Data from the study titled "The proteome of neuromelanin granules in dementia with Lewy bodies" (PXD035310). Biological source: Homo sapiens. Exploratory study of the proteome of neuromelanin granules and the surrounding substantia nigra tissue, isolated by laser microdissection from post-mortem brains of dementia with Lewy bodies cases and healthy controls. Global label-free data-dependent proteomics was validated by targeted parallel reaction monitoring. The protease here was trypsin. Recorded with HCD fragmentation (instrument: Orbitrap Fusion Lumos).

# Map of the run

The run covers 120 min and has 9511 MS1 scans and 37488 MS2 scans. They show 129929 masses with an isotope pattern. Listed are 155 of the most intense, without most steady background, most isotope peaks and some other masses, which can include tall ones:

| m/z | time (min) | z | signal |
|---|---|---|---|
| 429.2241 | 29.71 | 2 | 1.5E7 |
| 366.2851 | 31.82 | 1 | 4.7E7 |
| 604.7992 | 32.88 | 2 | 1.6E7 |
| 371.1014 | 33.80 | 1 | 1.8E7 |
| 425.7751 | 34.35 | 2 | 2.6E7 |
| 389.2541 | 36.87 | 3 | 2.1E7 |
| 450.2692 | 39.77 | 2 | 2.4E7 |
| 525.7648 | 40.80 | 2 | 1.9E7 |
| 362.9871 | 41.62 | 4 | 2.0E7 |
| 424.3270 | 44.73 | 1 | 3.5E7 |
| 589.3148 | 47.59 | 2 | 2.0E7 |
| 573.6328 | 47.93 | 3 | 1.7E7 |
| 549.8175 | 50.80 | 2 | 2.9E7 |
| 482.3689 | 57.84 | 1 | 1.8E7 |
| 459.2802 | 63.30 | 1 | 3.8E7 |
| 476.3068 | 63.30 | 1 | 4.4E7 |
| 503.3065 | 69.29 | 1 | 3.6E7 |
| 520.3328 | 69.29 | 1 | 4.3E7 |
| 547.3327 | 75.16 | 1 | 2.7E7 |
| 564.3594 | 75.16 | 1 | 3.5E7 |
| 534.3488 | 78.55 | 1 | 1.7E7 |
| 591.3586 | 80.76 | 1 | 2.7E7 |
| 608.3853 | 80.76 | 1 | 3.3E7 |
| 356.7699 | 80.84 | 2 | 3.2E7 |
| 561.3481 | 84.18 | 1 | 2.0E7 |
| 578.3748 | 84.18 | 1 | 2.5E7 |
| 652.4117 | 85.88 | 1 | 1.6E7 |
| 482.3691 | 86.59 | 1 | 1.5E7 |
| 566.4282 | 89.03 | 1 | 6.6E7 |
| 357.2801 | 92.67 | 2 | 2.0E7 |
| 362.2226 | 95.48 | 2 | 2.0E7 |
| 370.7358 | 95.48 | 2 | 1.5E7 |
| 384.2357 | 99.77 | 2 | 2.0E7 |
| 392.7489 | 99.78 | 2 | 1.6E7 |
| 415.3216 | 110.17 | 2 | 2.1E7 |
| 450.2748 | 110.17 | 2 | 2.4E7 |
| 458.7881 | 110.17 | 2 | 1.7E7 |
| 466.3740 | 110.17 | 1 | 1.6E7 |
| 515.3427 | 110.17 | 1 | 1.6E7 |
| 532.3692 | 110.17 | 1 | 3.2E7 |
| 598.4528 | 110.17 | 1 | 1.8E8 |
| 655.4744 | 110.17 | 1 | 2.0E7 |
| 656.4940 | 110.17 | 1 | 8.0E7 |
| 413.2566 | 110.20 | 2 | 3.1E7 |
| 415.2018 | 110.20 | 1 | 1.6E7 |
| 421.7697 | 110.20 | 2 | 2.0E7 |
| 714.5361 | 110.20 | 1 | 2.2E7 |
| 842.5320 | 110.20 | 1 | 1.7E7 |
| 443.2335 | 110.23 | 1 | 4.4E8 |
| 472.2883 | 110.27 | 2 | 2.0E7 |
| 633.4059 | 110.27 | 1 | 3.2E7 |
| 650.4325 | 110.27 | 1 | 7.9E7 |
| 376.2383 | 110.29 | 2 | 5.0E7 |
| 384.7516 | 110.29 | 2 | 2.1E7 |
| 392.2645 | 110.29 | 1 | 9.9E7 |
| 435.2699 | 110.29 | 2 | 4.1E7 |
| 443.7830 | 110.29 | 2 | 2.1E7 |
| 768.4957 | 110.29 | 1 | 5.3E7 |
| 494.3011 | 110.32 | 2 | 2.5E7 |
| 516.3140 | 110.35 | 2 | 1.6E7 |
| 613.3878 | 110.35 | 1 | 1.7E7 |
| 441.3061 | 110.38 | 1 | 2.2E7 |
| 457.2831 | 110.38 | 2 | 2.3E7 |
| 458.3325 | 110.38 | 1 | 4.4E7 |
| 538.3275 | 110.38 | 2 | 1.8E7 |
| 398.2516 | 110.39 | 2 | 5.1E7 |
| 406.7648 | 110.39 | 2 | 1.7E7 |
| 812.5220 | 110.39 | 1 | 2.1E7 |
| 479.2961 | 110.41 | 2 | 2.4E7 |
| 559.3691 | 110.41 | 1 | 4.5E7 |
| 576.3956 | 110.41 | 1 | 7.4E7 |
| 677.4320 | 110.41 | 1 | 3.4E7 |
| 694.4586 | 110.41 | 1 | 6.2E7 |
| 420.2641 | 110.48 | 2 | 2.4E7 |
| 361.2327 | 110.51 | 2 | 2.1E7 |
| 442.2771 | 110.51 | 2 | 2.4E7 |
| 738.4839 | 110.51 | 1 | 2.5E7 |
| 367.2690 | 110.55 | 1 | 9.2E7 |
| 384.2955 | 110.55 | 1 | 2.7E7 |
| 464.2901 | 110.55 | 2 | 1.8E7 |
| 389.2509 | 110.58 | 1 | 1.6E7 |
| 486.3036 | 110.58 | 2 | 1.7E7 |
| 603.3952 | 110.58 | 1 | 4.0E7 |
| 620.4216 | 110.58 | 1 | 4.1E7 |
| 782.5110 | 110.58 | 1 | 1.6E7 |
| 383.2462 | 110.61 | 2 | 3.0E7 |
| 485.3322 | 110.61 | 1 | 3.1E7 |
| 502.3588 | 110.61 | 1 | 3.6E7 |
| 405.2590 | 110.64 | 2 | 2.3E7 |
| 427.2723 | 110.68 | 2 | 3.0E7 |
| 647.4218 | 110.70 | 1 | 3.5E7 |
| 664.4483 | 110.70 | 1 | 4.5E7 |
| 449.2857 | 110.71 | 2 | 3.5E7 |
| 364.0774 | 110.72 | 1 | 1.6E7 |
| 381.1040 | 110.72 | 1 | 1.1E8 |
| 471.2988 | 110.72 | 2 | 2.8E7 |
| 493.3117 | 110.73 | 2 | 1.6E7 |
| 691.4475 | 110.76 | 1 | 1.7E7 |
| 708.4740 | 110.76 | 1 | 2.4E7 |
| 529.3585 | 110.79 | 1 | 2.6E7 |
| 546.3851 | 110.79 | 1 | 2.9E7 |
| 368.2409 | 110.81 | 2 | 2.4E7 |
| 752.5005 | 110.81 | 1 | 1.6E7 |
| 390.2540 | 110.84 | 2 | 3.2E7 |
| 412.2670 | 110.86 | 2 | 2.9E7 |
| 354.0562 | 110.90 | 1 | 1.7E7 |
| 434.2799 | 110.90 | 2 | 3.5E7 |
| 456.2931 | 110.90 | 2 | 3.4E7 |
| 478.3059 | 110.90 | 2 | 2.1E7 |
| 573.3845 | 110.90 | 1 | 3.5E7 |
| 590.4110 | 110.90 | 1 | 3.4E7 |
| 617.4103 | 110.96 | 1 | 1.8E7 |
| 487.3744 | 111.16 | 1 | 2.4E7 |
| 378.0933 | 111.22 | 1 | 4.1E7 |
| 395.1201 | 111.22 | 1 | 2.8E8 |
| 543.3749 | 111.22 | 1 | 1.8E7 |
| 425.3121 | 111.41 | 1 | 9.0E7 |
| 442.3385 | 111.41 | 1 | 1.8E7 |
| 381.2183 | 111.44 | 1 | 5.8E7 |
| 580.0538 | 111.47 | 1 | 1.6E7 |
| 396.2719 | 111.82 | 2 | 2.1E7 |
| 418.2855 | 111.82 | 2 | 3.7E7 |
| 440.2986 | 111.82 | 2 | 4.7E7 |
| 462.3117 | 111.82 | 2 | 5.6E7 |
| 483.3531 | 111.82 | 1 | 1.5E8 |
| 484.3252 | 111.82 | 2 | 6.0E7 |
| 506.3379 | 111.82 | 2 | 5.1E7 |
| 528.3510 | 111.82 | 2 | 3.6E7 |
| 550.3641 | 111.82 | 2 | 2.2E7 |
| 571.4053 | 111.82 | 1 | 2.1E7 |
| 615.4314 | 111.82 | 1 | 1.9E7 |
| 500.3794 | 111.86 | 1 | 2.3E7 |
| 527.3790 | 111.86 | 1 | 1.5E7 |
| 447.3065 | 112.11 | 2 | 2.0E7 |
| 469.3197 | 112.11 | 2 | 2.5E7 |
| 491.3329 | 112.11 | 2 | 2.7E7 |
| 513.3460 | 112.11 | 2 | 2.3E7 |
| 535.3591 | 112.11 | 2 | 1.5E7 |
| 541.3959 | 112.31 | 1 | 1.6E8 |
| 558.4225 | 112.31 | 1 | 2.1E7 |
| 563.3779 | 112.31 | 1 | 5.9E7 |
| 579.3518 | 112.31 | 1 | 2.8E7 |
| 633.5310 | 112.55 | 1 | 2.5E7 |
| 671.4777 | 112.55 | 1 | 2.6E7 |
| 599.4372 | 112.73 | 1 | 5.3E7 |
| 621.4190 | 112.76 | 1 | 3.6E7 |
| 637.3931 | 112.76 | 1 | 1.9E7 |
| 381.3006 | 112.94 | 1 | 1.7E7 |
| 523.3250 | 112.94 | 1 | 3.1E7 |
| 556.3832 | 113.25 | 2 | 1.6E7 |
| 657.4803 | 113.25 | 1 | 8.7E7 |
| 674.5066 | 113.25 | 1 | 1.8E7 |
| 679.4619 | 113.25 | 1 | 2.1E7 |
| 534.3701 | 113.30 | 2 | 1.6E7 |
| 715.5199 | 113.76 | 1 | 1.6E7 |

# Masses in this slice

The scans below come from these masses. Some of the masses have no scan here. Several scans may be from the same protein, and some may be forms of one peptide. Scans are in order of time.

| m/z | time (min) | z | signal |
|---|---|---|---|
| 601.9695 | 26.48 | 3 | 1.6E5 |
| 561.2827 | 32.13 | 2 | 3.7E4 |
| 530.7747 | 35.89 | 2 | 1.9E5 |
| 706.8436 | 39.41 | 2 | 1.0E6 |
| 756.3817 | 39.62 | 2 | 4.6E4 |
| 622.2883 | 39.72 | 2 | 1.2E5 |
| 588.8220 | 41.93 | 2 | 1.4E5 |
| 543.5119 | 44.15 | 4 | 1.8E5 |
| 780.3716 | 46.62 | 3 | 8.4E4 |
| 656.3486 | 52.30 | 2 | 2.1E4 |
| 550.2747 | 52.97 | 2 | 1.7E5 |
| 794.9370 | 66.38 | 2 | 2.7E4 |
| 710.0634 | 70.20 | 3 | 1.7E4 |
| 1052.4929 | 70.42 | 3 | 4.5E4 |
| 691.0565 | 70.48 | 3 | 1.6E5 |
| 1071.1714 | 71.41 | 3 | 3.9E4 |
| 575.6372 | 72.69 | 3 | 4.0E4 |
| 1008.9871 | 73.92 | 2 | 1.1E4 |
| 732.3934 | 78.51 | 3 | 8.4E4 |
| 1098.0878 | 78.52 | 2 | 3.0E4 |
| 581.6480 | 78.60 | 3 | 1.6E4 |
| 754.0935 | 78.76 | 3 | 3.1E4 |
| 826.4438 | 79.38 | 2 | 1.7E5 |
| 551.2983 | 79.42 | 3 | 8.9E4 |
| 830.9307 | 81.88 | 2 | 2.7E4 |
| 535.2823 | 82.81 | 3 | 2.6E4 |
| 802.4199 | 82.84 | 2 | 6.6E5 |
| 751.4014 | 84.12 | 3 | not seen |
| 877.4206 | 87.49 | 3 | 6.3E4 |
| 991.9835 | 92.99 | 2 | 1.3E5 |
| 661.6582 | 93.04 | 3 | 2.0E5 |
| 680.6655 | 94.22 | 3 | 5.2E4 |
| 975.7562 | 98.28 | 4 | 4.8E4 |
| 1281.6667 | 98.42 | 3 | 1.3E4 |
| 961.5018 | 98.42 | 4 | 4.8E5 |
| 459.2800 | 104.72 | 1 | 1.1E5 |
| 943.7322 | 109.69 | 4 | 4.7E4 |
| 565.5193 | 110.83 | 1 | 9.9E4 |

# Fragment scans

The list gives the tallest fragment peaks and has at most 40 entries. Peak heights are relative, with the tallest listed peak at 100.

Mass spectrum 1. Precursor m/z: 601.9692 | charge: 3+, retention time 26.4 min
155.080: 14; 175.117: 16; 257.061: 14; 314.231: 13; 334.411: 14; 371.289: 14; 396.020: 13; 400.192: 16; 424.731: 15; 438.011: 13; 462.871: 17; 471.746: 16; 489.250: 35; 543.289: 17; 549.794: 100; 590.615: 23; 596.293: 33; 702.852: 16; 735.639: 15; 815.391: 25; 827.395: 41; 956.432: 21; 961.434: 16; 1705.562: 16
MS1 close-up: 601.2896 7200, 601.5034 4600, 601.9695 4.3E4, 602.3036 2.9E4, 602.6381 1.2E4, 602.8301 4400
Peak labels: y1 175.12 | b3 400.19 | y7(2+) 424.73 | y8(2+) 489.25 | precursor-17(3+) 596.29 | y12(2+) 702.85 | b14(2+) 815.39 | b7 827.40 | b8 956.43
Leading candidate: [+57.0215]-RADQLADESLESTRR
Match confidence: speculative
Source protein: Synaptosomal-associated protein 25 (SNAP25, P60880), if the peptide is right

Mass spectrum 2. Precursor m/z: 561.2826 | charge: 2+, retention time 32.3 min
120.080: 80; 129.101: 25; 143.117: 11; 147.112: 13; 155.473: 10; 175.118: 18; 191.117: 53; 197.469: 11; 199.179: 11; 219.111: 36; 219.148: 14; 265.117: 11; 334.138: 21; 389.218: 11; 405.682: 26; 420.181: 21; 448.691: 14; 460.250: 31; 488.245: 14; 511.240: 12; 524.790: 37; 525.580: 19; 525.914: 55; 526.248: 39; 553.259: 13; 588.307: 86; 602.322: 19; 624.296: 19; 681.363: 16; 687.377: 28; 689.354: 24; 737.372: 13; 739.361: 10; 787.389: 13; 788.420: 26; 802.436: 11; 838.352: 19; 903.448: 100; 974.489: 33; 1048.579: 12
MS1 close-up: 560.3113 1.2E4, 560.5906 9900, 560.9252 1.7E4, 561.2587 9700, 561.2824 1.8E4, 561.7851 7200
Peak labels: immonium F 120.08 | y1 175.12 | a2 191.12 | b2 219.11 | b3 334.14 | y4 460.25 | y5 588.31 | y6 687.38 | y7 788.42 | y8 903.45 | y9 974.49
Leading candidate: FADTVQGEVR
Match confidence: firm
Source protein: Ketimine reductase mu-crystallin (CRYM, Q14894)

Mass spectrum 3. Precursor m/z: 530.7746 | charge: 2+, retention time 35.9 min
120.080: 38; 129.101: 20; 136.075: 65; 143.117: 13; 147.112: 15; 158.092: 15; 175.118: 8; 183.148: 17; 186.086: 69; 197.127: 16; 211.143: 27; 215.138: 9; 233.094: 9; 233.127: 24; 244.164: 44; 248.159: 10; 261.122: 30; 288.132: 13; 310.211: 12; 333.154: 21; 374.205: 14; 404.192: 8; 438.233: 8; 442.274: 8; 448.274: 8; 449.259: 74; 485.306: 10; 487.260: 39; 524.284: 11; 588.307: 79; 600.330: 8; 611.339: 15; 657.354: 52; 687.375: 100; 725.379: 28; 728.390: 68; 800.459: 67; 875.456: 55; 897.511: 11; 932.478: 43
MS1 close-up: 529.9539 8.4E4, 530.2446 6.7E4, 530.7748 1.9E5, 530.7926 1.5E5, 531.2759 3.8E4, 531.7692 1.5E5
Peak labels: immonium F 120.08 | y1-18 129.10 | y1 147.11 | a2 158.09 | b2 186.09 | y2 244.16 | b3 333.15 | b4 404.19 | y8(2+) 438.23 | y4 485.31 | y5 600.33 | y6 657.35 | y7 728.39 | y8 875.46 | y9 932.48
Leading candidate: [+57.0215]-AGFAGDQIPK
Match confidence: good
Source protein: Beta-centractin (ACTR1B, P42025) (or a close relative)

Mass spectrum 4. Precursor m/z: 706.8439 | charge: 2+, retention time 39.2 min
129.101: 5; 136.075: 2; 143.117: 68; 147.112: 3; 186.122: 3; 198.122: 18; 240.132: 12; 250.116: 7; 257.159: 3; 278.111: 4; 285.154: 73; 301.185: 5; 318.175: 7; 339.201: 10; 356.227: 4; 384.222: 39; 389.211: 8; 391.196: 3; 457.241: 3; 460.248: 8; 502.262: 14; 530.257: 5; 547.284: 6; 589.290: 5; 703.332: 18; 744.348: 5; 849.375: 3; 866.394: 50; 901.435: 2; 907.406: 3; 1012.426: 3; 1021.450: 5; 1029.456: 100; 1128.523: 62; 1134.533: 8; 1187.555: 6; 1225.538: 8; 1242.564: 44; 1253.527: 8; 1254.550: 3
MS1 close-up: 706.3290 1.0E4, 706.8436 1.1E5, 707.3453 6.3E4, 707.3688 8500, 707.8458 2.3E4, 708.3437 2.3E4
Peak labels: y1-18 129.10 | immonium Y 136.08 | a1 143.12 | y1 147.11 | YN-28 internal 250.12 | a2 257.16 | YN internal 278.11 | b2 285.15 | y3 318.18 | a3 356.23 | b3 384.22 | y4 389.21 | y5 460.25 | b4-17 530.26 | b4 547.28 | y6 589.29 | y7 703.33 | y8-17 849.38 | y8 866.39 | y9-17 1012.43 | y9 1029.46 | y10 1128.52 | y11-17 1225.54 | y11 1242.56
Leading candidate: [+57.0215]-INVYYNEAAGNK
Match confidence: fair
Source protein: Tubulin beta-2A chain (TUBB2A, Q13885), if the peptide is right

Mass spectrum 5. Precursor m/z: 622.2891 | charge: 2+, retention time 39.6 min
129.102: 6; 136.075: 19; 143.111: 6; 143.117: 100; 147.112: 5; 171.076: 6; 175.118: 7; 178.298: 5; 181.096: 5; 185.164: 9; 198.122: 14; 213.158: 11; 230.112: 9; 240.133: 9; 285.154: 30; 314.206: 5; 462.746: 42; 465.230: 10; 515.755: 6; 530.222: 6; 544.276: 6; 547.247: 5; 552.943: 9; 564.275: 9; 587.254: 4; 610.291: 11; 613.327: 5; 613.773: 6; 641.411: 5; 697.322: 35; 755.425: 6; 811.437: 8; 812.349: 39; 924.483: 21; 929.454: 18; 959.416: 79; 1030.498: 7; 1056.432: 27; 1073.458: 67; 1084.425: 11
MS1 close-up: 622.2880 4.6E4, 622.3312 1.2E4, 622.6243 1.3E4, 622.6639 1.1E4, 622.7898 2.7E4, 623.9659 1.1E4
Peak labels: immonium Y 136.08 | a1 143.12 | y1 175.12 | b2 285.15 | b4-17 530.22 | b4 547.25 | y5 610.29 | precursor-17(2+) 613.77 | y6 697.32 | y7 812.35 | y8 959.42 | y9-17 1056.43 | y9 1073.46
Leading candidate: [+57.0215]-INFDSNSAYR
Match confidence: good
Source protein: Succinate--CoA ligase [ADP-forming] subunit beta, mitochondrial (SUCLA2, Q9P2R7)

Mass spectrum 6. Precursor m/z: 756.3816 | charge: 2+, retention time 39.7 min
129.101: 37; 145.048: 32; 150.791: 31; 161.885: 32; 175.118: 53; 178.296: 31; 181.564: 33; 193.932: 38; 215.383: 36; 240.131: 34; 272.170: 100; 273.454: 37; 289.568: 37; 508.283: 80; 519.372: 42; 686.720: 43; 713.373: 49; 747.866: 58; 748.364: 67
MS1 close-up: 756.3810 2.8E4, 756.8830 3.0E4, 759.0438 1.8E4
Peak labels: nothing assigned
Leading candidate: unknown

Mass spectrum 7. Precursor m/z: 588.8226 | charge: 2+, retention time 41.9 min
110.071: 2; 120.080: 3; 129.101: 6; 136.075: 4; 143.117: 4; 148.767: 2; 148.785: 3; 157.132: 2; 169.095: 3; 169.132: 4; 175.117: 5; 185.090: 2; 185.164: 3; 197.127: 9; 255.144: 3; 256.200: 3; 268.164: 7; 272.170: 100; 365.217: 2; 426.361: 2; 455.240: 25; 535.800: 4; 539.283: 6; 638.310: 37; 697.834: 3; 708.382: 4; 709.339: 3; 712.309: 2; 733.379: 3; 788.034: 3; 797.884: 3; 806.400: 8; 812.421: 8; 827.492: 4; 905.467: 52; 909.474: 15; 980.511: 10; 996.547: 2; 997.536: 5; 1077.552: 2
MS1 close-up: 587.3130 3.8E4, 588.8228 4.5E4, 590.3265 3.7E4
Peak labels: PA internal 169.10 | a2 169.13 | y1 175.12 | PS internal 185.09 | b2 197.13 | y2-17 255.14 | b3 268.16 | y2 272.17 | b4 365.22 | y8(2+) 455.24 | y10(2+) 539.28 | PPSQLD internal 638.31 | y7 812.42 | b9 905.47 | y8 909.47 | y9 980.51 | y10 1077.55
Leading candidate: VPAPPSQLDPR
Match confidence: firm
Source protein: Protein phosphatase 1 regulatory subunit 1B (PPP1R1B, Q9UD71)

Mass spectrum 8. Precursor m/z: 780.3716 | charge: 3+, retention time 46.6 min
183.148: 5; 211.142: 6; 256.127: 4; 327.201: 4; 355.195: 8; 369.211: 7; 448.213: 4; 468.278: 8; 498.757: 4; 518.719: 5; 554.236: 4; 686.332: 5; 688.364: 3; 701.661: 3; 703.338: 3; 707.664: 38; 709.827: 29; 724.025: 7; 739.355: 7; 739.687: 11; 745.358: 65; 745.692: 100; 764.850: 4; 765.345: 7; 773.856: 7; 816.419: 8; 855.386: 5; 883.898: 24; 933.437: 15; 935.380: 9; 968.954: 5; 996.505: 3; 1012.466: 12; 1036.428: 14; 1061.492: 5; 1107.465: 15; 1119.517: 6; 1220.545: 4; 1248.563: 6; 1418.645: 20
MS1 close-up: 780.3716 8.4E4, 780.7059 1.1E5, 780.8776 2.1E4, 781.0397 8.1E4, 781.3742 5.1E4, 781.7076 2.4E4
Peak labels: nothing assigned
Leading candidate: no confident match

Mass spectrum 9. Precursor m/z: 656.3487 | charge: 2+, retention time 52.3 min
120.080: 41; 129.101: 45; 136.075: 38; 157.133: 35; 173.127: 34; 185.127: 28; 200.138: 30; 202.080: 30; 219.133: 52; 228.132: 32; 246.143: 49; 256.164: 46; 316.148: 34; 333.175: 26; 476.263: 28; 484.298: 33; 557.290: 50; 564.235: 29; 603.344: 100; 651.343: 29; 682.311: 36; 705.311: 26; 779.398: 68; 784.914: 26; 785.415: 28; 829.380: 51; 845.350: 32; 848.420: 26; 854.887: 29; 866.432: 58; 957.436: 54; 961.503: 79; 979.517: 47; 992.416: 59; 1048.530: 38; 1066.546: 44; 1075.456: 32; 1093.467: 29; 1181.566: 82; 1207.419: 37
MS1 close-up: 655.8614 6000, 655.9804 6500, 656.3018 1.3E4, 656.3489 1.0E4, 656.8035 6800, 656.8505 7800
Peak labels: a2 157.13 | b2 185.13 | y2-18 228.13 | y2 246.14 | y3-17 316.15 | y3 333.18 | b6 651.34 | b7 779.40 | b8-18 848.42 | b8 866.43 | b9-18 961.50 | b9 979.52 | b10-18 1048.53 | b10 1066.55 | y11-17 1181.57
Leading candidate: IAESHLQSISNL
Match confidence: firm
Source protein: Protein phosphatase 1 regulatory subunit 1B (PPP1R1B, Q9UD71)

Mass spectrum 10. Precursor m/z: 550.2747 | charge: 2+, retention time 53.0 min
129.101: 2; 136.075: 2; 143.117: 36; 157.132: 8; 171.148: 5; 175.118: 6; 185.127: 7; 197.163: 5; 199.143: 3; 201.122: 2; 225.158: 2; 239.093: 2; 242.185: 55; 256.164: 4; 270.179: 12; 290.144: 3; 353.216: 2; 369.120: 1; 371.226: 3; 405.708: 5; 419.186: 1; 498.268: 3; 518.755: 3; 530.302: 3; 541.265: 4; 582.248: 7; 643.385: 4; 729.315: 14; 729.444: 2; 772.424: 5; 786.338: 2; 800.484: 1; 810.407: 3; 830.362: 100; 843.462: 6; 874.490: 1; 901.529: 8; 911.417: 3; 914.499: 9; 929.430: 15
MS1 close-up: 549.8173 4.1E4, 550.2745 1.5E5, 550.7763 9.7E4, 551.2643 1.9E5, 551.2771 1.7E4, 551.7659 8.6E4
Peak labels: immonium Y 136.08 | a1 143.12 | y1 175.12 | VT internal 201.12 | a2 242.19 | b2 270.18 | y2 290.14 | b3-18 353.22 | b3 371.23 | y3 419.19 | precursor-18(2+) 541.27 | y4 582.25 | y5 729.32 | y6 830.36 | y7-18 911.42 | y7 929.43
Leading candidate: [+57.0215]-LVTFYEDR
Match confidence: good
Source protein: Ketimine reductase mu-crystallin (CRYM, Q14894)

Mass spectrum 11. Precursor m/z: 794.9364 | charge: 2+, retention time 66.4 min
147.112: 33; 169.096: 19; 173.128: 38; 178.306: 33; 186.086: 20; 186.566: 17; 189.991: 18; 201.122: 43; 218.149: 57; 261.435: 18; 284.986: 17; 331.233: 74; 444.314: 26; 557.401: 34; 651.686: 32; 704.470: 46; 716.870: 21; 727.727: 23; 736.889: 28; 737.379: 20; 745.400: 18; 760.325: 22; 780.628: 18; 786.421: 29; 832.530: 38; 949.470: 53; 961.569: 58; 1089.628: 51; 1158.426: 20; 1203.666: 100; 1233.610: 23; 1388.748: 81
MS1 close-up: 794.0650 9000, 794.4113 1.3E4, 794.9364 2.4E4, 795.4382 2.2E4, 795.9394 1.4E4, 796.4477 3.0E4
Peak labels: y1 147.11 | a2 173.13 | GQ internal 186.09 | b2 201.12 | y2 218.15 | y3 331.23 | y4 444.31 | y5 557.40 | y6 704.47 | y13-17(2+) 736.89 | y13(2+) 745.40 | precursor-17(2+) 786.42 | y7 832.53 | y8 961.57 | y9 1089.63 | y10 1203.67 | y12 1388.75
Leading candidate: VTGQNQEQFLLLAK
Match confidence: firm
Source protein: COP9 signalosome complex subunit 7a (COPS7A, Q9UBW8)

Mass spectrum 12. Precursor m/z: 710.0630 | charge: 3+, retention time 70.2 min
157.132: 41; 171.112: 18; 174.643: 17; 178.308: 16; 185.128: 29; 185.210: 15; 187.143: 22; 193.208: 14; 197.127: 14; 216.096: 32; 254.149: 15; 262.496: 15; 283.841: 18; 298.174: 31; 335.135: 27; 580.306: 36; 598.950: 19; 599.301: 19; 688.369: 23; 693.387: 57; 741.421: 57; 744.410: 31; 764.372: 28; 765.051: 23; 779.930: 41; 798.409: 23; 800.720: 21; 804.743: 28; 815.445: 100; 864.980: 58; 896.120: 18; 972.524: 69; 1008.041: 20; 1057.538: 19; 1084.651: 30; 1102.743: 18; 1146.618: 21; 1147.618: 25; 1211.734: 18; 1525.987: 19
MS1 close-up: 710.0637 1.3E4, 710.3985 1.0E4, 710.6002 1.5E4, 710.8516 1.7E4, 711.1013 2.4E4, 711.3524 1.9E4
Peak labels: a2 157.13 | VA internal 171.11 | b2 185.13 | SQ internal 216.10 | b3-18 254.15 | y7 741.42 | y13(2+) 744.41 | y14(2+) 779.93 | y15(2+) 815.45 | y16(2+) 864.98 | y18(2+) 972.52 | y19(2+) 1008.04 | y10 1146.62 | y10 iso1 1147.62
Leading candidate: IASQVAALDLGYK[+57.0215]PGVEAIR
Match confidence: speculative
Source protein: NADH-ubiquinone oxidoreductase 75 kDa subunit, mitochondrial (NDUFS1, P28331), if the peptide is right

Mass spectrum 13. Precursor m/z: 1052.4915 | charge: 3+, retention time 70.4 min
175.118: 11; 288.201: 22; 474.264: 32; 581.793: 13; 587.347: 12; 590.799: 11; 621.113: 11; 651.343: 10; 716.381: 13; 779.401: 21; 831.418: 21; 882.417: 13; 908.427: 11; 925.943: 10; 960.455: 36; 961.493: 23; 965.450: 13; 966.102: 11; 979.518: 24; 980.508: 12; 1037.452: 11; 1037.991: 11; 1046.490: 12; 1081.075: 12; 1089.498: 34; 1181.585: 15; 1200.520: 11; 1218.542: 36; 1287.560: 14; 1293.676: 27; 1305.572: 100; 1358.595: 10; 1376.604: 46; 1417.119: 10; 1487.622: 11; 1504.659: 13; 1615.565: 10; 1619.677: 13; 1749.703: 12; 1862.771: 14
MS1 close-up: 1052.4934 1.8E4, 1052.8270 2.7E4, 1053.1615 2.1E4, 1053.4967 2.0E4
Compared with scan 9, the neutral mass is about 1843.77 Da heavier. Recurring here: scan 9's b6, b7 and b9.
Peak labels: y1 175.12 | y2 288.20 | y4 474.26 | b11-18(2+) 581.79 | y5 587.35 | b11(2+) 590.80 | b6 651.34 | y6 716.38 | b7 779.40 | y7 831.42 | b17(2+) 925.94 | y8 960.46 | b9-18 961.49 | b9 979.52 | precursor-18(3+) 1046.49 | y9 1089.50 | y10-18 1200.52 | y10 1218.54 | y11-18 1287.56 | b12 1293.68 | y11 1305.57 | y12-18 1358.60 | y12 1376.60 | y13-17 1487.62 | y13 1504.66 | y14 1619.68 | y16 1862.77
Leading candidate: IAESHLQSISNLNEN[+0.9840]QASEEEDELGELR
Match confidence: fair
Alternatives: IAESHLQSISNLN[+0.9840]ENQASEEEDELGELR (speculative)
The fragments leave the site open.
Source protein: Protein phosphatase 1 regulatory subunit 1B (PPP1R1B, Q9UD71)

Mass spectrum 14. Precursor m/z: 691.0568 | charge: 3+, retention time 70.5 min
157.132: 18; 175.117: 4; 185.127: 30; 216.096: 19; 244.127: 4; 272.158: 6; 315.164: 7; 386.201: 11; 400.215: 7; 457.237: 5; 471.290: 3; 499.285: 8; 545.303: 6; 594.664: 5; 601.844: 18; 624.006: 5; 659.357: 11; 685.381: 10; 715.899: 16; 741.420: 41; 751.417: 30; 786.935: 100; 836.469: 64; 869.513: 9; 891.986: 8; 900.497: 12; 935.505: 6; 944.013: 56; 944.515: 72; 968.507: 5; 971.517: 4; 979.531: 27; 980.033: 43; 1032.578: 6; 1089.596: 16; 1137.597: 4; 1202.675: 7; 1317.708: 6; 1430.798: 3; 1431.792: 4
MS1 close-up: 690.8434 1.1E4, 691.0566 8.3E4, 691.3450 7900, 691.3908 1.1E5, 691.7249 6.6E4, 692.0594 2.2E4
Peak labels: a2 157.13 | y1 175.12 | b2 185.13 | SQ internal 216.10 | b3 272.16 | SQV internal 315.16 | ASQV internal 386.20 | b4 400.22 | a5 471.29 | b5 499.29 | y10(2+) 545.30 | y11(2+) 601.84 | y12(2+) 659.36 | precursor-17(3+) 685.38 | y13(2+) 715.90 | y7 741.42 | y14(2+) 751.42 | y15(2+) 786.94 | y16(2+) 836.47 | y8 869.51 | y17-17(2+) 891.99 | y17(2+) 900.50 | y18-17(2+) 935.51 | y18(2+) 944.01 | y18(2+) iso1 944.52 | y19(2+) 979.53 | y19(2+) iso1 980.03 | y9 1032.58 | y10 1089.60 | y11 1202.68 | y12 1317.71 | y13 1430.80 | y13 iso1 1431.79
Leading candidate: IASQVAALDLGYKPGVEAIR
Match confidence: firm
Source protein: NADH-ubiquinone oxidoreductase 75 kDa subunit, mitochondrial (NDUFS1, P28331)

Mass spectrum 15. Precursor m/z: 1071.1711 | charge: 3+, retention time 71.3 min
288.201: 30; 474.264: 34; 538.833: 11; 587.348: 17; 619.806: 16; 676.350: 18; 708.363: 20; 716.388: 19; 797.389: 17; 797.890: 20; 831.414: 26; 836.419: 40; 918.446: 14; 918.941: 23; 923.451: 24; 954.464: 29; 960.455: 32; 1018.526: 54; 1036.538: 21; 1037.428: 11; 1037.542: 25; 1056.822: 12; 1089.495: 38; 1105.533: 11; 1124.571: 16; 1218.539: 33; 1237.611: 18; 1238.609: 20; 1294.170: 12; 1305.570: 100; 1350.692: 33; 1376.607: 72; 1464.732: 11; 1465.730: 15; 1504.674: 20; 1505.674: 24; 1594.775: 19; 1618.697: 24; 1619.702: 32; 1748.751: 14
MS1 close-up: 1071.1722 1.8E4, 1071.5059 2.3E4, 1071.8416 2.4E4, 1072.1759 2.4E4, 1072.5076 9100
Peak labels: y2 288.20 | y4 474.26 | y5 587.35 | b6 708.36 | y6 716.39 | b14(2+) 797.39 | b14(2+) iso1 797.89 | y7 831.41 | b7 836.42 | b16(2+) 918.45 | b16(2+) iso1 918.94 | b8 923.45 | y8 960.46 | b9-18 1018.53 | b9 1036.54 | b9 iso1 1037.54 | y9 1089.50 | y10 1218.54 | b11 1237.61 | b11 iso1 1238.61 | y11 1305.57 | b12 1350.69 | y12 1376.61 | b13 1464.73 | b13 iso1 1465.73 | y13 1504.67 | y13 iso1 1505.67 | y14 1618.70 | y14 iso1 1619.70
Leading candidate: [+57.0215]-IAESHLQSISNLNENQASEEEDELGELR
Match confidence: tentative
Alternatives: IAESH[+57.0215]LQSISNLNENQASEEEDELGELR (speculative)
The fragments leave the site open.
Source protein: Protein phosphatase 1 regulatory subunit 1B (PPP1R1B, Q9UD71), if the peptide is right

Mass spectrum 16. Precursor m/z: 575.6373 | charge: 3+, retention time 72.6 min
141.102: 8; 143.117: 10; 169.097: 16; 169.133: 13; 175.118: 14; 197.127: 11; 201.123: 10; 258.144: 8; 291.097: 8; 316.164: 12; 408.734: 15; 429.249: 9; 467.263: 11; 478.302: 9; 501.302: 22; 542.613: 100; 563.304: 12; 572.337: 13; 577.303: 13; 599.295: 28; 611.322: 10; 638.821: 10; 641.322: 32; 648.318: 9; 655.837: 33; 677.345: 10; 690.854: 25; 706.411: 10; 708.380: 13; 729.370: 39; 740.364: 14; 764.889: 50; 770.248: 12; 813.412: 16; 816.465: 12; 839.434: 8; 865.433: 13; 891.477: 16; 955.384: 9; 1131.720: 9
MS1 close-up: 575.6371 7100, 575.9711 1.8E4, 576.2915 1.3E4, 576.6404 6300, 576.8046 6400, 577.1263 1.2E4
Peak labels: a2 169.13 | y1 175.12 | b2 197.13 | PAF internal 316.16 | PAFL internal 429.25 | y14(3+) 542.61 | y10(2+) 599.30 | y4 611.32 | y11(2+) 655.84 | y12(2+) 729.37 | y5 740.36 | y13(2+) 764.89 | y14(2+) 813.41 | y6 839.43
Leading candidate: VPAFLSAAEVEEH[+57.0215]LR
Match confidence: tentative
Alternatives: VPAFLSAAEVEE[+57.0215]HLR (speculative)
The fragments leave the site open.
Source protein: Ketimine reductase mu-crystallin (CRYM, Q14894), if the peptide is right

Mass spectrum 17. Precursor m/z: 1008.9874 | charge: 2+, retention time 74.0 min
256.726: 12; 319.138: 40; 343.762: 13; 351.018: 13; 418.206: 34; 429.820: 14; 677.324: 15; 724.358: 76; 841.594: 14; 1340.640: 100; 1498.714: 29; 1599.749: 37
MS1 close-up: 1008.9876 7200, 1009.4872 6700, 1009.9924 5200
Peak labels: b2 319.14 | b3 418.21 | b6 677.32 | y6 724.36 | y11 1340.64 | y13 1498.71 | y14 1599.75
Leading candidate: [+57.0215]-FNVTGTPEQYVPYSTTR
Match confidence: tentative
Source protein: NADH dehydrogenase [ubiquinone] 1 alpha subcomplex subunit 12 (NDUFA12, Q9UI09), if the peptide is right

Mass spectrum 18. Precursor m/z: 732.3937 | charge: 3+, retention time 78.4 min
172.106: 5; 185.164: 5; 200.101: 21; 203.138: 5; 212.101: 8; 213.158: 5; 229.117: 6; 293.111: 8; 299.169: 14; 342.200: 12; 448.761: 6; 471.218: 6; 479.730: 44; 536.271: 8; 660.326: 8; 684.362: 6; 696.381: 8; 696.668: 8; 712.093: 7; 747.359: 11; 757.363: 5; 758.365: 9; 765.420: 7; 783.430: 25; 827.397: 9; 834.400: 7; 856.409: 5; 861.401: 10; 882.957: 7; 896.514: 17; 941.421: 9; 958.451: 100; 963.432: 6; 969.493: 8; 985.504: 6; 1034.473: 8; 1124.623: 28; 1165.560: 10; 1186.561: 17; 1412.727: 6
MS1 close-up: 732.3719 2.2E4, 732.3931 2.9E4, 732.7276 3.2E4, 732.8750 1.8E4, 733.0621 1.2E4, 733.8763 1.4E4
Peak labels: AQ-28 internal 172.11 | a2 185.16 | AQ internal 200.10 | PN internal 212.10 | b2 213.16 | LD internal 229.12 | LLD internal 342.20 | y10-17(2+) 471.22 | y10(2+) 479.73 | y11(2+) 536.27 | y7 660.33 | b8 684.36 | y8 747.36 | b9-18 765.42 | b9 783.43 | y9 861.40 | b10 896.51 | y10-17 941.42 | y10 958.45 | b12 1124.62 | y12 1186.56 | y14 1412.73
Leading candidate: LVGQGASAVLLDLPNSGGEAQAK
Match confidence: good
Source protein: 3-hydroxyacyl-CoA dehydrogenase type-2 (HSD17B10, Q99714)

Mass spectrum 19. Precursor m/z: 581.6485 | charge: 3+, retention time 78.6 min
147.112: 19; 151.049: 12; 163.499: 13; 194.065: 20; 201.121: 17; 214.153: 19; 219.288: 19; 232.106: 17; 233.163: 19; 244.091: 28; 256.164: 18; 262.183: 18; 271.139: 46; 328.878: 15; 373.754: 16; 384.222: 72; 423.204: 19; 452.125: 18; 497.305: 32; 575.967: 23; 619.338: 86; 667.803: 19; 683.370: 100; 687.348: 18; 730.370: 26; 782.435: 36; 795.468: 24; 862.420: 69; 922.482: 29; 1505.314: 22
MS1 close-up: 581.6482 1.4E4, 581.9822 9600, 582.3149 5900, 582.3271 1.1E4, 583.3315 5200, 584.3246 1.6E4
Peak labels: y1 147.11 | DQ internal 244.09 | b2 271.14 | b3 384.22 | y8-17(2+) 423.20 | b4 497.31 | precursor-17(3+) 575.97 | y6 619.34 | b6 683.37 | y7-17 730.37 | b7 782.44 | y8 862.42
Leading candidate: [+57.0215]-VNIIGEVVDQGSTNLK
Match confidence: fair
Source protein: Gamma-adducin (ADD3, Q9UEY8), if the peptide is right

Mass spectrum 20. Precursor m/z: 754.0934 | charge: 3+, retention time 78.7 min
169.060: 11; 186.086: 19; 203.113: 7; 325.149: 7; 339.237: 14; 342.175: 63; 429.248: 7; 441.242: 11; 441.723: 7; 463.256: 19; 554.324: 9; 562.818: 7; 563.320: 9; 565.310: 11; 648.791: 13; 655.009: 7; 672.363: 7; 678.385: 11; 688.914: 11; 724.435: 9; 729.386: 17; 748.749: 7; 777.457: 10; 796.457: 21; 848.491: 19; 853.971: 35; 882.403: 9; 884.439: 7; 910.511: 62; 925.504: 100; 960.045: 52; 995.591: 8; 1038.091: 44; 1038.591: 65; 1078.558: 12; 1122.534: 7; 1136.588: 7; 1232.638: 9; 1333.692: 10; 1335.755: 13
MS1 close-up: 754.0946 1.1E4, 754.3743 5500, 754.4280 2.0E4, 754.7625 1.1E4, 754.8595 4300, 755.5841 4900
Peak labels: b2-17 169.06 | b2 186.09 | b3-17 325.15 | PIK internal 339.24 | b3 342.18 | b4 441.24 | y9(2+) 463.26 | b5 554.32 | y6 672.36 | y13(2+) 688.91 | y14(2+) 724.44 | y7 729.39 | y16(2+) 796.46 | y17(2+) 853.97 | b9 884.44 | y18(2+) 910.51 | y9 925.50 | y19(2+) 960.05 | y20(2+) 1038.09 | y10 1038.59 | b13 1335.76
Leading candidate: GQK[+27.9949]VLDSGAPIKIPVGPETLGR
Match confidence: good
Source protein: ATP synthase F(1) complex subunit beta, mitochondrial (ATP5F1B, P06576)

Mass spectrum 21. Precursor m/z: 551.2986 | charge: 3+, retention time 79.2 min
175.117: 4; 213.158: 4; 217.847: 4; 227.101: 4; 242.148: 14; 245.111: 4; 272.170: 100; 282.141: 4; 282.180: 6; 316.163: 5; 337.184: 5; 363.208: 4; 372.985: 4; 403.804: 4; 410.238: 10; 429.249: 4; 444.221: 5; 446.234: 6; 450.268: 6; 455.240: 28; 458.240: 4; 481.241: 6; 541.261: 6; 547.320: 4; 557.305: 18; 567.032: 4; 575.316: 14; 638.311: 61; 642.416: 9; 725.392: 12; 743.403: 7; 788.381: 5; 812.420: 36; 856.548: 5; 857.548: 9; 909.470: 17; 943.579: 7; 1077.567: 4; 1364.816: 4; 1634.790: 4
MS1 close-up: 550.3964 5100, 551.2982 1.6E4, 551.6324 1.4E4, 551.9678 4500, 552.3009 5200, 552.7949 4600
Compared with scan 7, this peptide measures about 475.24 Da heavier. The peaks in common include that scan's y1, y2, y7, y8, y8(2+) and y10. Moved by the same mass: that scan's b3 to 743.40 (b7 here).
Peak labels: y1 175.12 | b2 242.15 | y2 272.17 | PPS internal 282.14 | y8-18(2+) 446.23 | y8(2+) 455.24 | b4-18 458.24 | PSQLD internal 541.26 | a5 547.32 | b5-18 557.31 | b5 575.32 | PPSQLD internal 638.31 | b7-18 725.39 | b7 743.40 | y7 812.42 | y8 909.47 | y10 1077.57
Leading candidate: IQFSVPAPPSQLDPR
Match confidence: good
Source protein: Protein phosphatase 1 regulatory subunit 1B (PPP1R1B, Q9UD71)

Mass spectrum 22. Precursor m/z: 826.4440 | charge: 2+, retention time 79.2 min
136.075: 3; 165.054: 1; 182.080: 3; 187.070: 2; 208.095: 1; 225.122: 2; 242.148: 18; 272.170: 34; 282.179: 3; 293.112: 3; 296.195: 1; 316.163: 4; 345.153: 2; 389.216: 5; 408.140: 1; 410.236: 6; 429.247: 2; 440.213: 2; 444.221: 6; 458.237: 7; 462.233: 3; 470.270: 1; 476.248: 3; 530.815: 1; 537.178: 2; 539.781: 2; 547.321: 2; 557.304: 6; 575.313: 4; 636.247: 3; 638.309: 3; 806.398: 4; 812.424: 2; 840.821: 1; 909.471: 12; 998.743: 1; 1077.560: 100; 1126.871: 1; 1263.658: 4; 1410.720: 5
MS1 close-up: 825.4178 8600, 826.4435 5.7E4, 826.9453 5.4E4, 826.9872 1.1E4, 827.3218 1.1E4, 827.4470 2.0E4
Same neutral mass as scan 21, at another charge and at about the same time. Recurring here: that scan's b2, b5, y2, y7, y8 and y10.
Peak labels: b2-17 225.12 | b2 242.15 | y2 272.17 | b3 389.22 | b4-18 458.24 | QFSV internal 462.23 | b4 476.25 | a5 547.32 | b5-18 557.30 | b5 575.31 | PPSQLD internal 638.31 | y7 812.42 | y8 909.47 | y10 1077.56 | y12 1263.66 | y13 1410.72
Leading candidate: IQFSVPAPPSQLDPR
Match confidence: firm
Source protein: Protein phosphatase 1 regulatory subunit 1B (PPP1R1B, Q9UD71)

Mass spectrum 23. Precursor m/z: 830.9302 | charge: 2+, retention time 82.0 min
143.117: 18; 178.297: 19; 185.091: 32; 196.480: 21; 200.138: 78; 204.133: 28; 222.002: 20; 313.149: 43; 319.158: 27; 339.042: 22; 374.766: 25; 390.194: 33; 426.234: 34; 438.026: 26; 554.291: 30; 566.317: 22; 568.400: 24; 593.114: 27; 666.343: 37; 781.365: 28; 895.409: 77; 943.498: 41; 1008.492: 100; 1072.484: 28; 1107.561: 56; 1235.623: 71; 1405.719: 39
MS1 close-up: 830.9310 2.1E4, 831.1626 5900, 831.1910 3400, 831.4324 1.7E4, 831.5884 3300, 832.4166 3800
Peak labels: b2 185.09 | y1 204.13 | b4 313.15 | y2 319.16 | y3 390.19 | b5 426.23 | b6 554.29 | y5 666.34 | y6 781.37 | y7 895.41 | y8 1008.49 | y9 1107.56 | y10 1235.62 | y12 1405.72
Leading candidate: SPAGLQVLNDYLADK[+57.0215]
Match confidence: tentative
Alternatives: SPAGLQVLNDYLAD[+57.0215]K (speculative)
The fragments leave the site open.
Source protein: Elongation factor 1-beta (EEF1B2, P24534), if the peptide is right

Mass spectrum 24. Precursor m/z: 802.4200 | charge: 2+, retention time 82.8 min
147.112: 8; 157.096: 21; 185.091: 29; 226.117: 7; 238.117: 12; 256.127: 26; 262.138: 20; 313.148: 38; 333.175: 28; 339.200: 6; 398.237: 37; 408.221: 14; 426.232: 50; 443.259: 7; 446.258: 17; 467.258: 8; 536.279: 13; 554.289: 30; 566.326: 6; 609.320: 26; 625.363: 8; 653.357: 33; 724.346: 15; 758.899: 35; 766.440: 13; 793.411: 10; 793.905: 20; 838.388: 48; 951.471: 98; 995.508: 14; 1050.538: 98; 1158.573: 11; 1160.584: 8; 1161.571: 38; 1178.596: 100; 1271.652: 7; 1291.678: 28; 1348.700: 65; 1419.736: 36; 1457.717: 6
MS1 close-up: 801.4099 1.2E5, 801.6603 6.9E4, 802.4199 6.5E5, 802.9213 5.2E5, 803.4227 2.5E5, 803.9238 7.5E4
Peak labels: y1 147.11 | a2 157.10 | b2 185.09 | PAG internal 226.12 | b3-18 238.12 | b3 256.13 | y2 262.14 | b4 313.15 | y3 333.18 | PAGL internal 339.20 | a5 398.24 | b5-18 408.22 | b5 426.23 | y4 446.26 | PAGLQ internal 467.26 | b6-18 536.28 | b6 554.29 | PAGLQV internal 566.33 | y5 609.32 | a7 625.36 | b7 653.36 | y6 724.35 | y14(2+) 758.90 | b8 766.44 | precursor-18(2+) 793.41 | precursor-17(2+) 793.91 | y7 838.39 | y8 951.47 | b10 995.51 | y9 1050.54 | b11 1158.57 | y10-18 1160.58 | y10-17 1161.57 | y10 1178.60 | b12 1271.65 | y11 1291.68 | y12 1348.70 | y13 1419.74 | b14 1457.72
Leading candidate: SPAGLQVLNDYLADK
Match confidence: firm
Source protein: Elongation factor 1-beta (EEF1B2, P24534)

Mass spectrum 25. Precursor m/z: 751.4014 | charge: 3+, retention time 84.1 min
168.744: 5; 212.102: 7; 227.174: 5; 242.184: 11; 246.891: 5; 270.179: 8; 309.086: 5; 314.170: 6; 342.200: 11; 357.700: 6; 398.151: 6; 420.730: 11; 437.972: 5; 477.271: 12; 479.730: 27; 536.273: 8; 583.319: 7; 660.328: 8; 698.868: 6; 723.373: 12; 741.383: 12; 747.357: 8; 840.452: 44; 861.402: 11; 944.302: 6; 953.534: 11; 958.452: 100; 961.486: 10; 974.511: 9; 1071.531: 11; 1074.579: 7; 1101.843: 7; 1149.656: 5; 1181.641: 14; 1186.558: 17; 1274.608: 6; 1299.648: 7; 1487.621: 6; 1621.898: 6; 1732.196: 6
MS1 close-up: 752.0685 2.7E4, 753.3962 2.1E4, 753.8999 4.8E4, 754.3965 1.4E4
Against scan 18, this peptide measures about 57.02 Da heavier. The peaks in common include that scan's y7, y8, y9, y10, y10(2+), y11(2+) and y12. Moved by the same mass: scan 18's b2 to 270.18, b8 to 741.38, b9 to 840.45, b10 to 953.53, b12 to 1181.64.
Peak labels: PN internal 212.10 | LL internal 227.17 | a2 242.18 | b2 270.18 | LLD internal 342.20 | y10(2+) 479.73 | y11(2+) 536.27 | b6 583.32 | y7 660.33 | b8-18 723.37 | b8 741.38 | y8 747.36 | b9 840.45 | y9 861.40 | b10 953.53 | y10 958.45 | y11 1071.53 | b12 1181.64 | y12 1186.56 | y13 1299.65
Leading candidate: [+57.0215]-LVGQGASAVLLDLPNSGGEAQAK
Match confidence: tentative
Source protein: 3-hydroxyacyl-CoA dehydrogenase type-2 (HSD17B10, Q99714), if the peptide is right

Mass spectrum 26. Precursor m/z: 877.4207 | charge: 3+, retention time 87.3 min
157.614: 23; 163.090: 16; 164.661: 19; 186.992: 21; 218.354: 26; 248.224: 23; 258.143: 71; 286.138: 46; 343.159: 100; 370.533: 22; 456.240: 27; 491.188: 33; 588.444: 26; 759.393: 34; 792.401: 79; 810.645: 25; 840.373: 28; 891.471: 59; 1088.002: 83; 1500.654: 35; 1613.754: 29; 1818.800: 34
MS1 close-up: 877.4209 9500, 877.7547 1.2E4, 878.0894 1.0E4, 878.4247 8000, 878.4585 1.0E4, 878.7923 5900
Peak labels: a2 258.14 | b2 286.14 | b3 343.16 | b4 456.24 | y20(2+) 1088.00 | y15 1613.75
Leading candidate: [+57.0215]-DLGLPTEAYISVEEVHDDGTPTSK
Match confidence: speculative
Alternatives: TSNPFLVAAQDSETDYVTTDNLTK (speculative)
The fragments do not clearly separate these candidates.
Source protein: 26S proteasome non-ATPase regulatory subunit 7 (PSMD7, P51665), if the peptide is right

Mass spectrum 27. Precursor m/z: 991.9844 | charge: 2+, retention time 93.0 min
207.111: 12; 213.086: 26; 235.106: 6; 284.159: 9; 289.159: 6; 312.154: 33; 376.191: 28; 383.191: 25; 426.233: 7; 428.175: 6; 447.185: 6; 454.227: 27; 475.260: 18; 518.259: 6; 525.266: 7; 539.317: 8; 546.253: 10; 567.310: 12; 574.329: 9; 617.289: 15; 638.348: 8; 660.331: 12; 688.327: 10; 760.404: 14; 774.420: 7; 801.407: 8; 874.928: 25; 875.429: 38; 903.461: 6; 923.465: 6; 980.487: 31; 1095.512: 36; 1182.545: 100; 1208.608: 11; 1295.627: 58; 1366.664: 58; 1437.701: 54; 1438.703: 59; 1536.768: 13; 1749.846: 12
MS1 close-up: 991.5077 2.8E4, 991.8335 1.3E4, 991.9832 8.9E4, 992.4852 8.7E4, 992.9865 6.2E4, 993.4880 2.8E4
Peak labels: a2 207.11 | PD internal 213.09 | b2 235.11 | y2 289.16 | PDV internal 312.15 | y3 376.19 | PDVA internal 383.19 | b4 447.19 | PDVAA internal 454.23 | y4 475.26 | a5 518.26 | b5 546.25 | PDVAAL internal 567.31 | y5 574.33 | b6 617.29 | a7 660.33 | b7 688.33 | y6 760.40 | b8 801.41 | y16(2+) 874.93 | y16(2+) iso1 875.43 | y7 923.47 | y8 980.49 | y9 1095.51 | y10 1182.55 | y11 1295.63 | y12 1366.66 | y13 1437.70 | y13 iso1 1438.70 | y14 1536.77
Leading candidate: AYPDVAALSDGYWVVSNR
Match confidence: firm
Source protein: Tripeptidyl-peptidase 1 (TPP1, O14773)

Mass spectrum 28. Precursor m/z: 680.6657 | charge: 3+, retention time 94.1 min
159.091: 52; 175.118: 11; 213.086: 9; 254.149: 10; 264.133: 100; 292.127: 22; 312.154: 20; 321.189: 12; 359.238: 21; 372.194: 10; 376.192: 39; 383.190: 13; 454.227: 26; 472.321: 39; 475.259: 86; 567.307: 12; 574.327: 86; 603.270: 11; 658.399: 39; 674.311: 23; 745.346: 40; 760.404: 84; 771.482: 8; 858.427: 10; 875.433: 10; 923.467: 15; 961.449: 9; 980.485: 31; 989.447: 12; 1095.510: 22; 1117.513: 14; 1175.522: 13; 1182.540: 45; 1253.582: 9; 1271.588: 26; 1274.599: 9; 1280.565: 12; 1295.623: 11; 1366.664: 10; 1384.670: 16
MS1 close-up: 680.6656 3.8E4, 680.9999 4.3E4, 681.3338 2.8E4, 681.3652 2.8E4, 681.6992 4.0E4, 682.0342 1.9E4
Relative to scan 27, this peptide measures about 57.02 Da heavier. Recurring here: scan 27's y5, y6, y7, y8, y9, y10, y11 and y12. Shifted by that mass: that scan's b2 to 292.13, b5 to 603.27, b6 to 674.31, b7 to 745.35, b8 to 858.43.
Peak labels: immonium W 159.09 | y1 175.12 | PD internal 213.09 | a2 264.13 | b2 292.13 | PDV internal 312.15 | y6-17(2+) 372.19 | y3 376.19 | PDVA internal 383.19 | PDVAA internal 454.23 | y4 475.26 | PDVAAL internal 567.31 | y5 574.33 | b5 603.27 | b6 674.31 | b7 745.35 | y6 760.40 | b8 858.43 | y7 923.47 | y8 980.49 | y9 1095.51 | b11 1117.51 | y10 1182.54 | b12 1280.57 | y11 1295.62 | y12 1366.66
Leading candidate: [+57.0215]-AYPDVAALSDGYWVVSNR
Match confidence: tentative
Source protein: Tripeptidyl-peptidase 1 (TPP1, O14773), if the peptide is right

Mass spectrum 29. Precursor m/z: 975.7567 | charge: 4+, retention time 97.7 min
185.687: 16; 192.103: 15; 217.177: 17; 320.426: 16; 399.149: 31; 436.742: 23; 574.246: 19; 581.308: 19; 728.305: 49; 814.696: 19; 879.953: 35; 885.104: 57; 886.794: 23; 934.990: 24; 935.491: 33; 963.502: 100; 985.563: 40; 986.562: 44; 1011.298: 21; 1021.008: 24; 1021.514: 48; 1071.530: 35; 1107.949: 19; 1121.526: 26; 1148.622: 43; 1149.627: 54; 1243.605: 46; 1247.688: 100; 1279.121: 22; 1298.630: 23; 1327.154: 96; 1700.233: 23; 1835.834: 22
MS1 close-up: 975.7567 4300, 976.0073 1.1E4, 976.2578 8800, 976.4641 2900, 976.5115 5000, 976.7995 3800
Peak labels: PADD internal 399.15 | b9(2+) 436.74 | b17(2+) 879.95 | y25(3+) 885.10 | y18(2+) 963.50 | b10 985.56 | b10 iso1 986.56 | y19(2+) 1021.01 | y19(2+) iso1 1021.51 | y20(2+) 1071.53 | b11 1148.62 | b11 iso1 1149.63 | b12 1247.69 | y25(2+) 1327.15
Leading candidate: KGSITSVQAIYVPADDLTDPAPATTFAH[+57.0215]LDATTVLSR
Match confidence: speculative
Alternatives: KGSITSVQAIYVPADDLTDPAPATTFAHLD[+57.0215]ATTVLSR (speculative)
The fragments leave the site open.
Source protein: ATP synthase F(1) complex subunit beta, mitochondrial (ATP5F1B, P06576), if the peptide is right

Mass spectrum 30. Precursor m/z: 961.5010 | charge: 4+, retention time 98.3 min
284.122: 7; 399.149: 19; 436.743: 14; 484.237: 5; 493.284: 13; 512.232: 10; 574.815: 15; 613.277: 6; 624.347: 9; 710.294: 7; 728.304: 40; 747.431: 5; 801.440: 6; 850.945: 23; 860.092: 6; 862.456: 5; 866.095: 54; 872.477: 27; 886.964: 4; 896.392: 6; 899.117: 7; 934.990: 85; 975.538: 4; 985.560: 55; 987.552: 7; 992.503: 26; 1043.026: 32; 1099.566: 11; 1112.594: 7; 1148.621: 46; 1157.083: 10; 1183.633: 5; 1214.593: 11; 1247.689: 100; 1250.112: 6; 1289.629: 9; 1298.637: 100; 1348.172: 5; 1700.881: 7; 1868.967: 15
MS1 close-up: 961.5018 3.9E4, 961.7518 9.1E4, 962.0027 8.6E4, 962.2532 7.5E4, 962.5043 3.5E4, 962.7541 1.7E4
Peak labels: PAD internal 284.12 | PADD internal 399.15 | b9(2+) 436.74 | b10(2+) 493.28 | PADDL internal 512.23 | b11(2+) 574.82 | PADDLT internal 613.28 | b12(2+) 624.35 | y7 747.43 | b8 801.44 | y16(2+) 850.95 | y8 862.46 | y25(3+) 866.10 | b9 872.48 | y26(3+) 899.12 | y18(2+) 934.99 | y9 975.54 | b10 985.56 | y19(2+) 992.50 | y20(2+) 1043.03 | y21(2+) 1099.57 | y10 1112.59 | b11 1148.62 | y22(2+) 1157.08 | y11 1183.63 | y23(2+) 1214.59 | b12 1247.69 | y24(2+) 1250.11 | y25-18(2+) 1289.63 | y25(2+) 1298.64 | y26(2+) 1348.17 | y16 1700.88 | y18 1868.97
Leading candidate: KGSITSVQAIYVPADDLTDPAPATTFAHLDATTVLSR
Match confidence: firm
Source protein: ATP synthase F(1) complex subunit beta, mitochondrial (ATP5F1B, P06576)

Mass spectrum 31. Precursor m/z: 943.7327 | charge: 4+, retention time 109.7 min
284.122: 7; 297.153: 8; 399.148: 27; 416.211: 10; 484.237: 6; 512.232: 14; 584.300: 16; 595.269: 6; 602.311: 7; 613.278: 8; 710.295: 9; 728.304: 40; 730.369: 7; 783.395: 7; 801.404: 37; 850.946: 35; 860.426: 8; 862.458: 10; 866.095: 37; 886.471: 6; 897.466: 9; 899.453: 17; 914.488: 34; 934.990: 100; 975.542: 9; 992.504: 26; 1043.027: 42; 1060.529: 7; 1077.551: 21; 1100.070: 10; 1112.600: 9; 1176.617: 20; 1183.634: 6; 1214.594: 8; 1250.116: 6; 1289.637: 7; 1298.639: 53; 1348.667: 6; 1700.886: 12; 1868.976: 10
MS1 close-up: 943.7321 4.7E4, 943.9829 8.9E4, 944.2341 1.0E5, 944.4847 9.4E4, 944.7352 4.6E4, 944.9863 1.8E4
Relative to scan 30, the neutral mass is about 71.07 Da lighter. The peaks in common include that scan's y18, y18(2+), y19(2+), y20(2+), y23(2+), y24(2+), y25(2+) and y25(3+). Shifted by that mass: scan 30's b8 to 730.37 (b7 here), b9 to 801.40 (b8 here), b10 to 914.49 (b9 here), b11 to 1077.55 (b10 here), b12 to 1176.62 (b11 here).
Peak labels: PAD internal 284.12 | b3-18 297.15 | PADD internal 399.15 | b4 416.21 | PADDL internal 512.23 | b6-18 584.30 | b6 602.31 | PADDLT internal 613.28 | b7 730.37 | b8-18 783.40 | b8 801.40 | y16(2+) 850.95 | y8 862.46 | y25(3+) 866.10 | y17(2+) 886.47 | b9-17 897.47 | b9 914.49 | y18(2+) 934.99 | y9 975.54 | y19(2+) 992.50 | y20(2+) 1043.03 | b10-17 1060.53 | b10 1077.55 | y10 1112.60 | b11 1176.62 | y11 1183.63 | y23(2+) 1214.59 | y24(2+) 1250.12 | y25-18(2+) 1289.64 | y25(2+) 1298.64 | y16 1700.89 | y18 1868.98
Leading candidate: [+57.0215]-GSITSVQAIYVPADDLTDPAPATTFAHLDATTVLSR
Match confidence: fair
Source protein: ATP synthase F(1) complex subunit beta, mitochondrial (ATP5F1B, P06576), if the peptide is right

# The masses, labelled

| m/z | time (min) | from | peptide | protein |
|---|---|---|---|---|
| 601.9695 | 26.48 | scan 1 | [+57.0215]-RADQLADESLESTRR (only a guess) | SNAP25, if the peptide is right |
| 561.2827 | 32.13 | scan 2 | FADTVQGEVR | CRYM |
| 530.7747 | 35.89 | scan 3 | [+57.0215]-AGFAGDQIPK | ACTR1B (or a close relative) |
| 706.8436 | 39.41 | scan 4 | [+57.0215]-INVYYNEAAGNK (uncertain) | TUBB2A, if the peptide is right |
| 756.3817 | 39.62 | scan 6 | unlabelled | - |
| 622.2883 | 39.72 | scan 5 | [+57.0215]-INFDSNSAYR | SUCLA2 |
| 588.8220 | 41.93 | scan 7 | VPAPPSQLDPR | PPP1R1B |
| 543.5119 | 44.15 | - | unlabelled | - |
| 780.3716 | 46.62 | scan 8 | unlabelled | - |
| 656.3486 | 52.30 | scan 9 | IAESHLQSISNL | PPP1R1B |
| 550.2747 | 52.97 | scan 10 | [+57.0215]-LVTFYEDR | CRYM |
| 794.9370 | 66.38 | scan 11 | VTGQNQEQFLLLAK | COPS7A |
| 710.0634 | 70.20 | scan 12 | IASQVAALDLGYK[+57.0215]PGVEAIR (only a guess) | NDUFS1, if the peptide is right |
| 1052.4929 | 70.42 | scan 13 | IAESHLQSISNLNEN[+0.9840]QASEEEDELGELR (site uncertain) | PPP1R1B |
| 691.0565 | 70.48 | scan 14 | IASQVAALDLGYKPGVEAIR | NDUFS1 |
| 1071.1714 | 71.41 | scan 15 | [+57.0215]-IAESHLQSISNLNENQASEEEDELGELR (only a guess) | PPP1R1B, if the peptide is right |
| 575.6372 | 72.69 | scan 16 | VPAFLSAAEVEEH[+57.0215]LR (uncertain) | CRYM, if the peptide is right |
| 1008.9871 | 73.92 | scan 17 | [+57.0215]-FNVTGTPEQYVPYSTTR (only a guess) | NDUFA12, if the peptide is right |
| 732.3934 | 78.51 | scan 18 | LVGQGASAVLLDLPNSGGEAQAK | HSD17B10 |
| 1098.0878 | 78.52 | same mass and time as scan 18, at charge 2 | LVGQGASAVLLDLPNSGGEAQAK | HSD17B10 |
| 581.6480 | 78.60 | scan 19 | [+57.0215]-VNIIGEVVDQGSTNLK (uncertain) | ADD3, if the peptide is right |
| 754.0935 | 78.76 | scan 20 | GQK[+27.9949]VLDSGAPIKIPVGPETLGR | ATP5F1B |
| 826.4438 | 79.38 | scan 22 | IQFSVPAPPSQLDPR | PPP1R1B |
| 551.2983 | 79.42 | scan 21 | IQFSVPAPPSQLDPR | PPP1R1B |
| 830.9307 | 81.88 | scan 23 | SPAGLQVLNDYLADK[+57.0215] (uncertain) | EEF1B2, if the peptide is right |
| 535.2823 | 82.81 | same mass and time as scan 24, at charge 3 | SPAGLQVLNDYLADK | EEF1B2 |
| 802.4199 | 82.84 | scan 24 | SPAGLQVLNDYLADK | EEF1B2 |
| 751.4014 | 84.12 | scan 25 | [+57.0215]-LVGQGASAVLLDLPNSGGEAQAK (uncertain) | HSD17B10, if the peptide is right |
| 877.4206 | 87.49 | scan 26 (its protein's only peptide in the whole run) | [+57.0215]-DLGLPTEAYISVEEVHDDGTPTSK (only a guess) | PSMD7, if the peptide is right (rests on one peptide) |
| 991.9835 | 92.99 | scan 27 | AYPDVAALSDGYWVVSNR | TPP1 |
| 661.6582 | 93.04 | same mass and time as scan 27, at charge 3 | AYPDVAALSDGYWVVSNR | TPP1 |
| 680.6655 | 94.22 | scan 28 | [+57.0215]-AYPDVAALSDGYWVVSNR (uncertain) | TPP1, if the peptide is right |
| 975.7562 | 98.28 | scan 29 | KGSITSVQAIYVPADDLTDPAPATTFAH[+57.0215]LDATTVLSR (only a guess) | ATP5F1B, if the peptide is right |
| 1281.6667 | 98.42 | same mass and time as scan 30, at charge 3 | KGSITSVQAIYVPADDLTDPAPATTFAHLDATTVLSR | ATP5F1B |
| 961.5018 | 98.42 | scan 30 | KGSITSVQAIYVPADDLTDPAPATTFAHLDATTVLSR | ATP5F1B |
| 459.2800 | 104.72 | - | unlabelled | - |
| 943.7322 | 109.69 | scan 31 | [+57.0215]-GSITSVQAIYVPADDLTDPAPATTFAHLDATTVLSR (uncertain) | ATP5F1B, if the peptide is right |
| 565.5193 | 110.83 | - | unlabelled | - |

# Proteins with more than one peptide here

- Scans 2 and 10: 2 peptides of Ketimine reductase mu-crystallin (CRYM, Q14894). These scans cover residues 76-83 and 177-186 of its 314 residues. Scan 16 may belong here too.
- Scans 7, 9, 13, 21 and 22: 4 peptides of Protein phosphatase 1 regulatory subunit 1B (PPP1R1B, Q9UD71). These scans cover residues 9-23 and 85-112 of its 204 residues. Scan 15 may belong here too.
- Scans 20 and 30: 2 peptides of ATP synthase F(1) complex subunit beta, mitochondrial (ATP5F1B, P06576). These scans cover residues 122-143 and 351-387 of its 529 residues. Scans 29 and 31 may belong here too.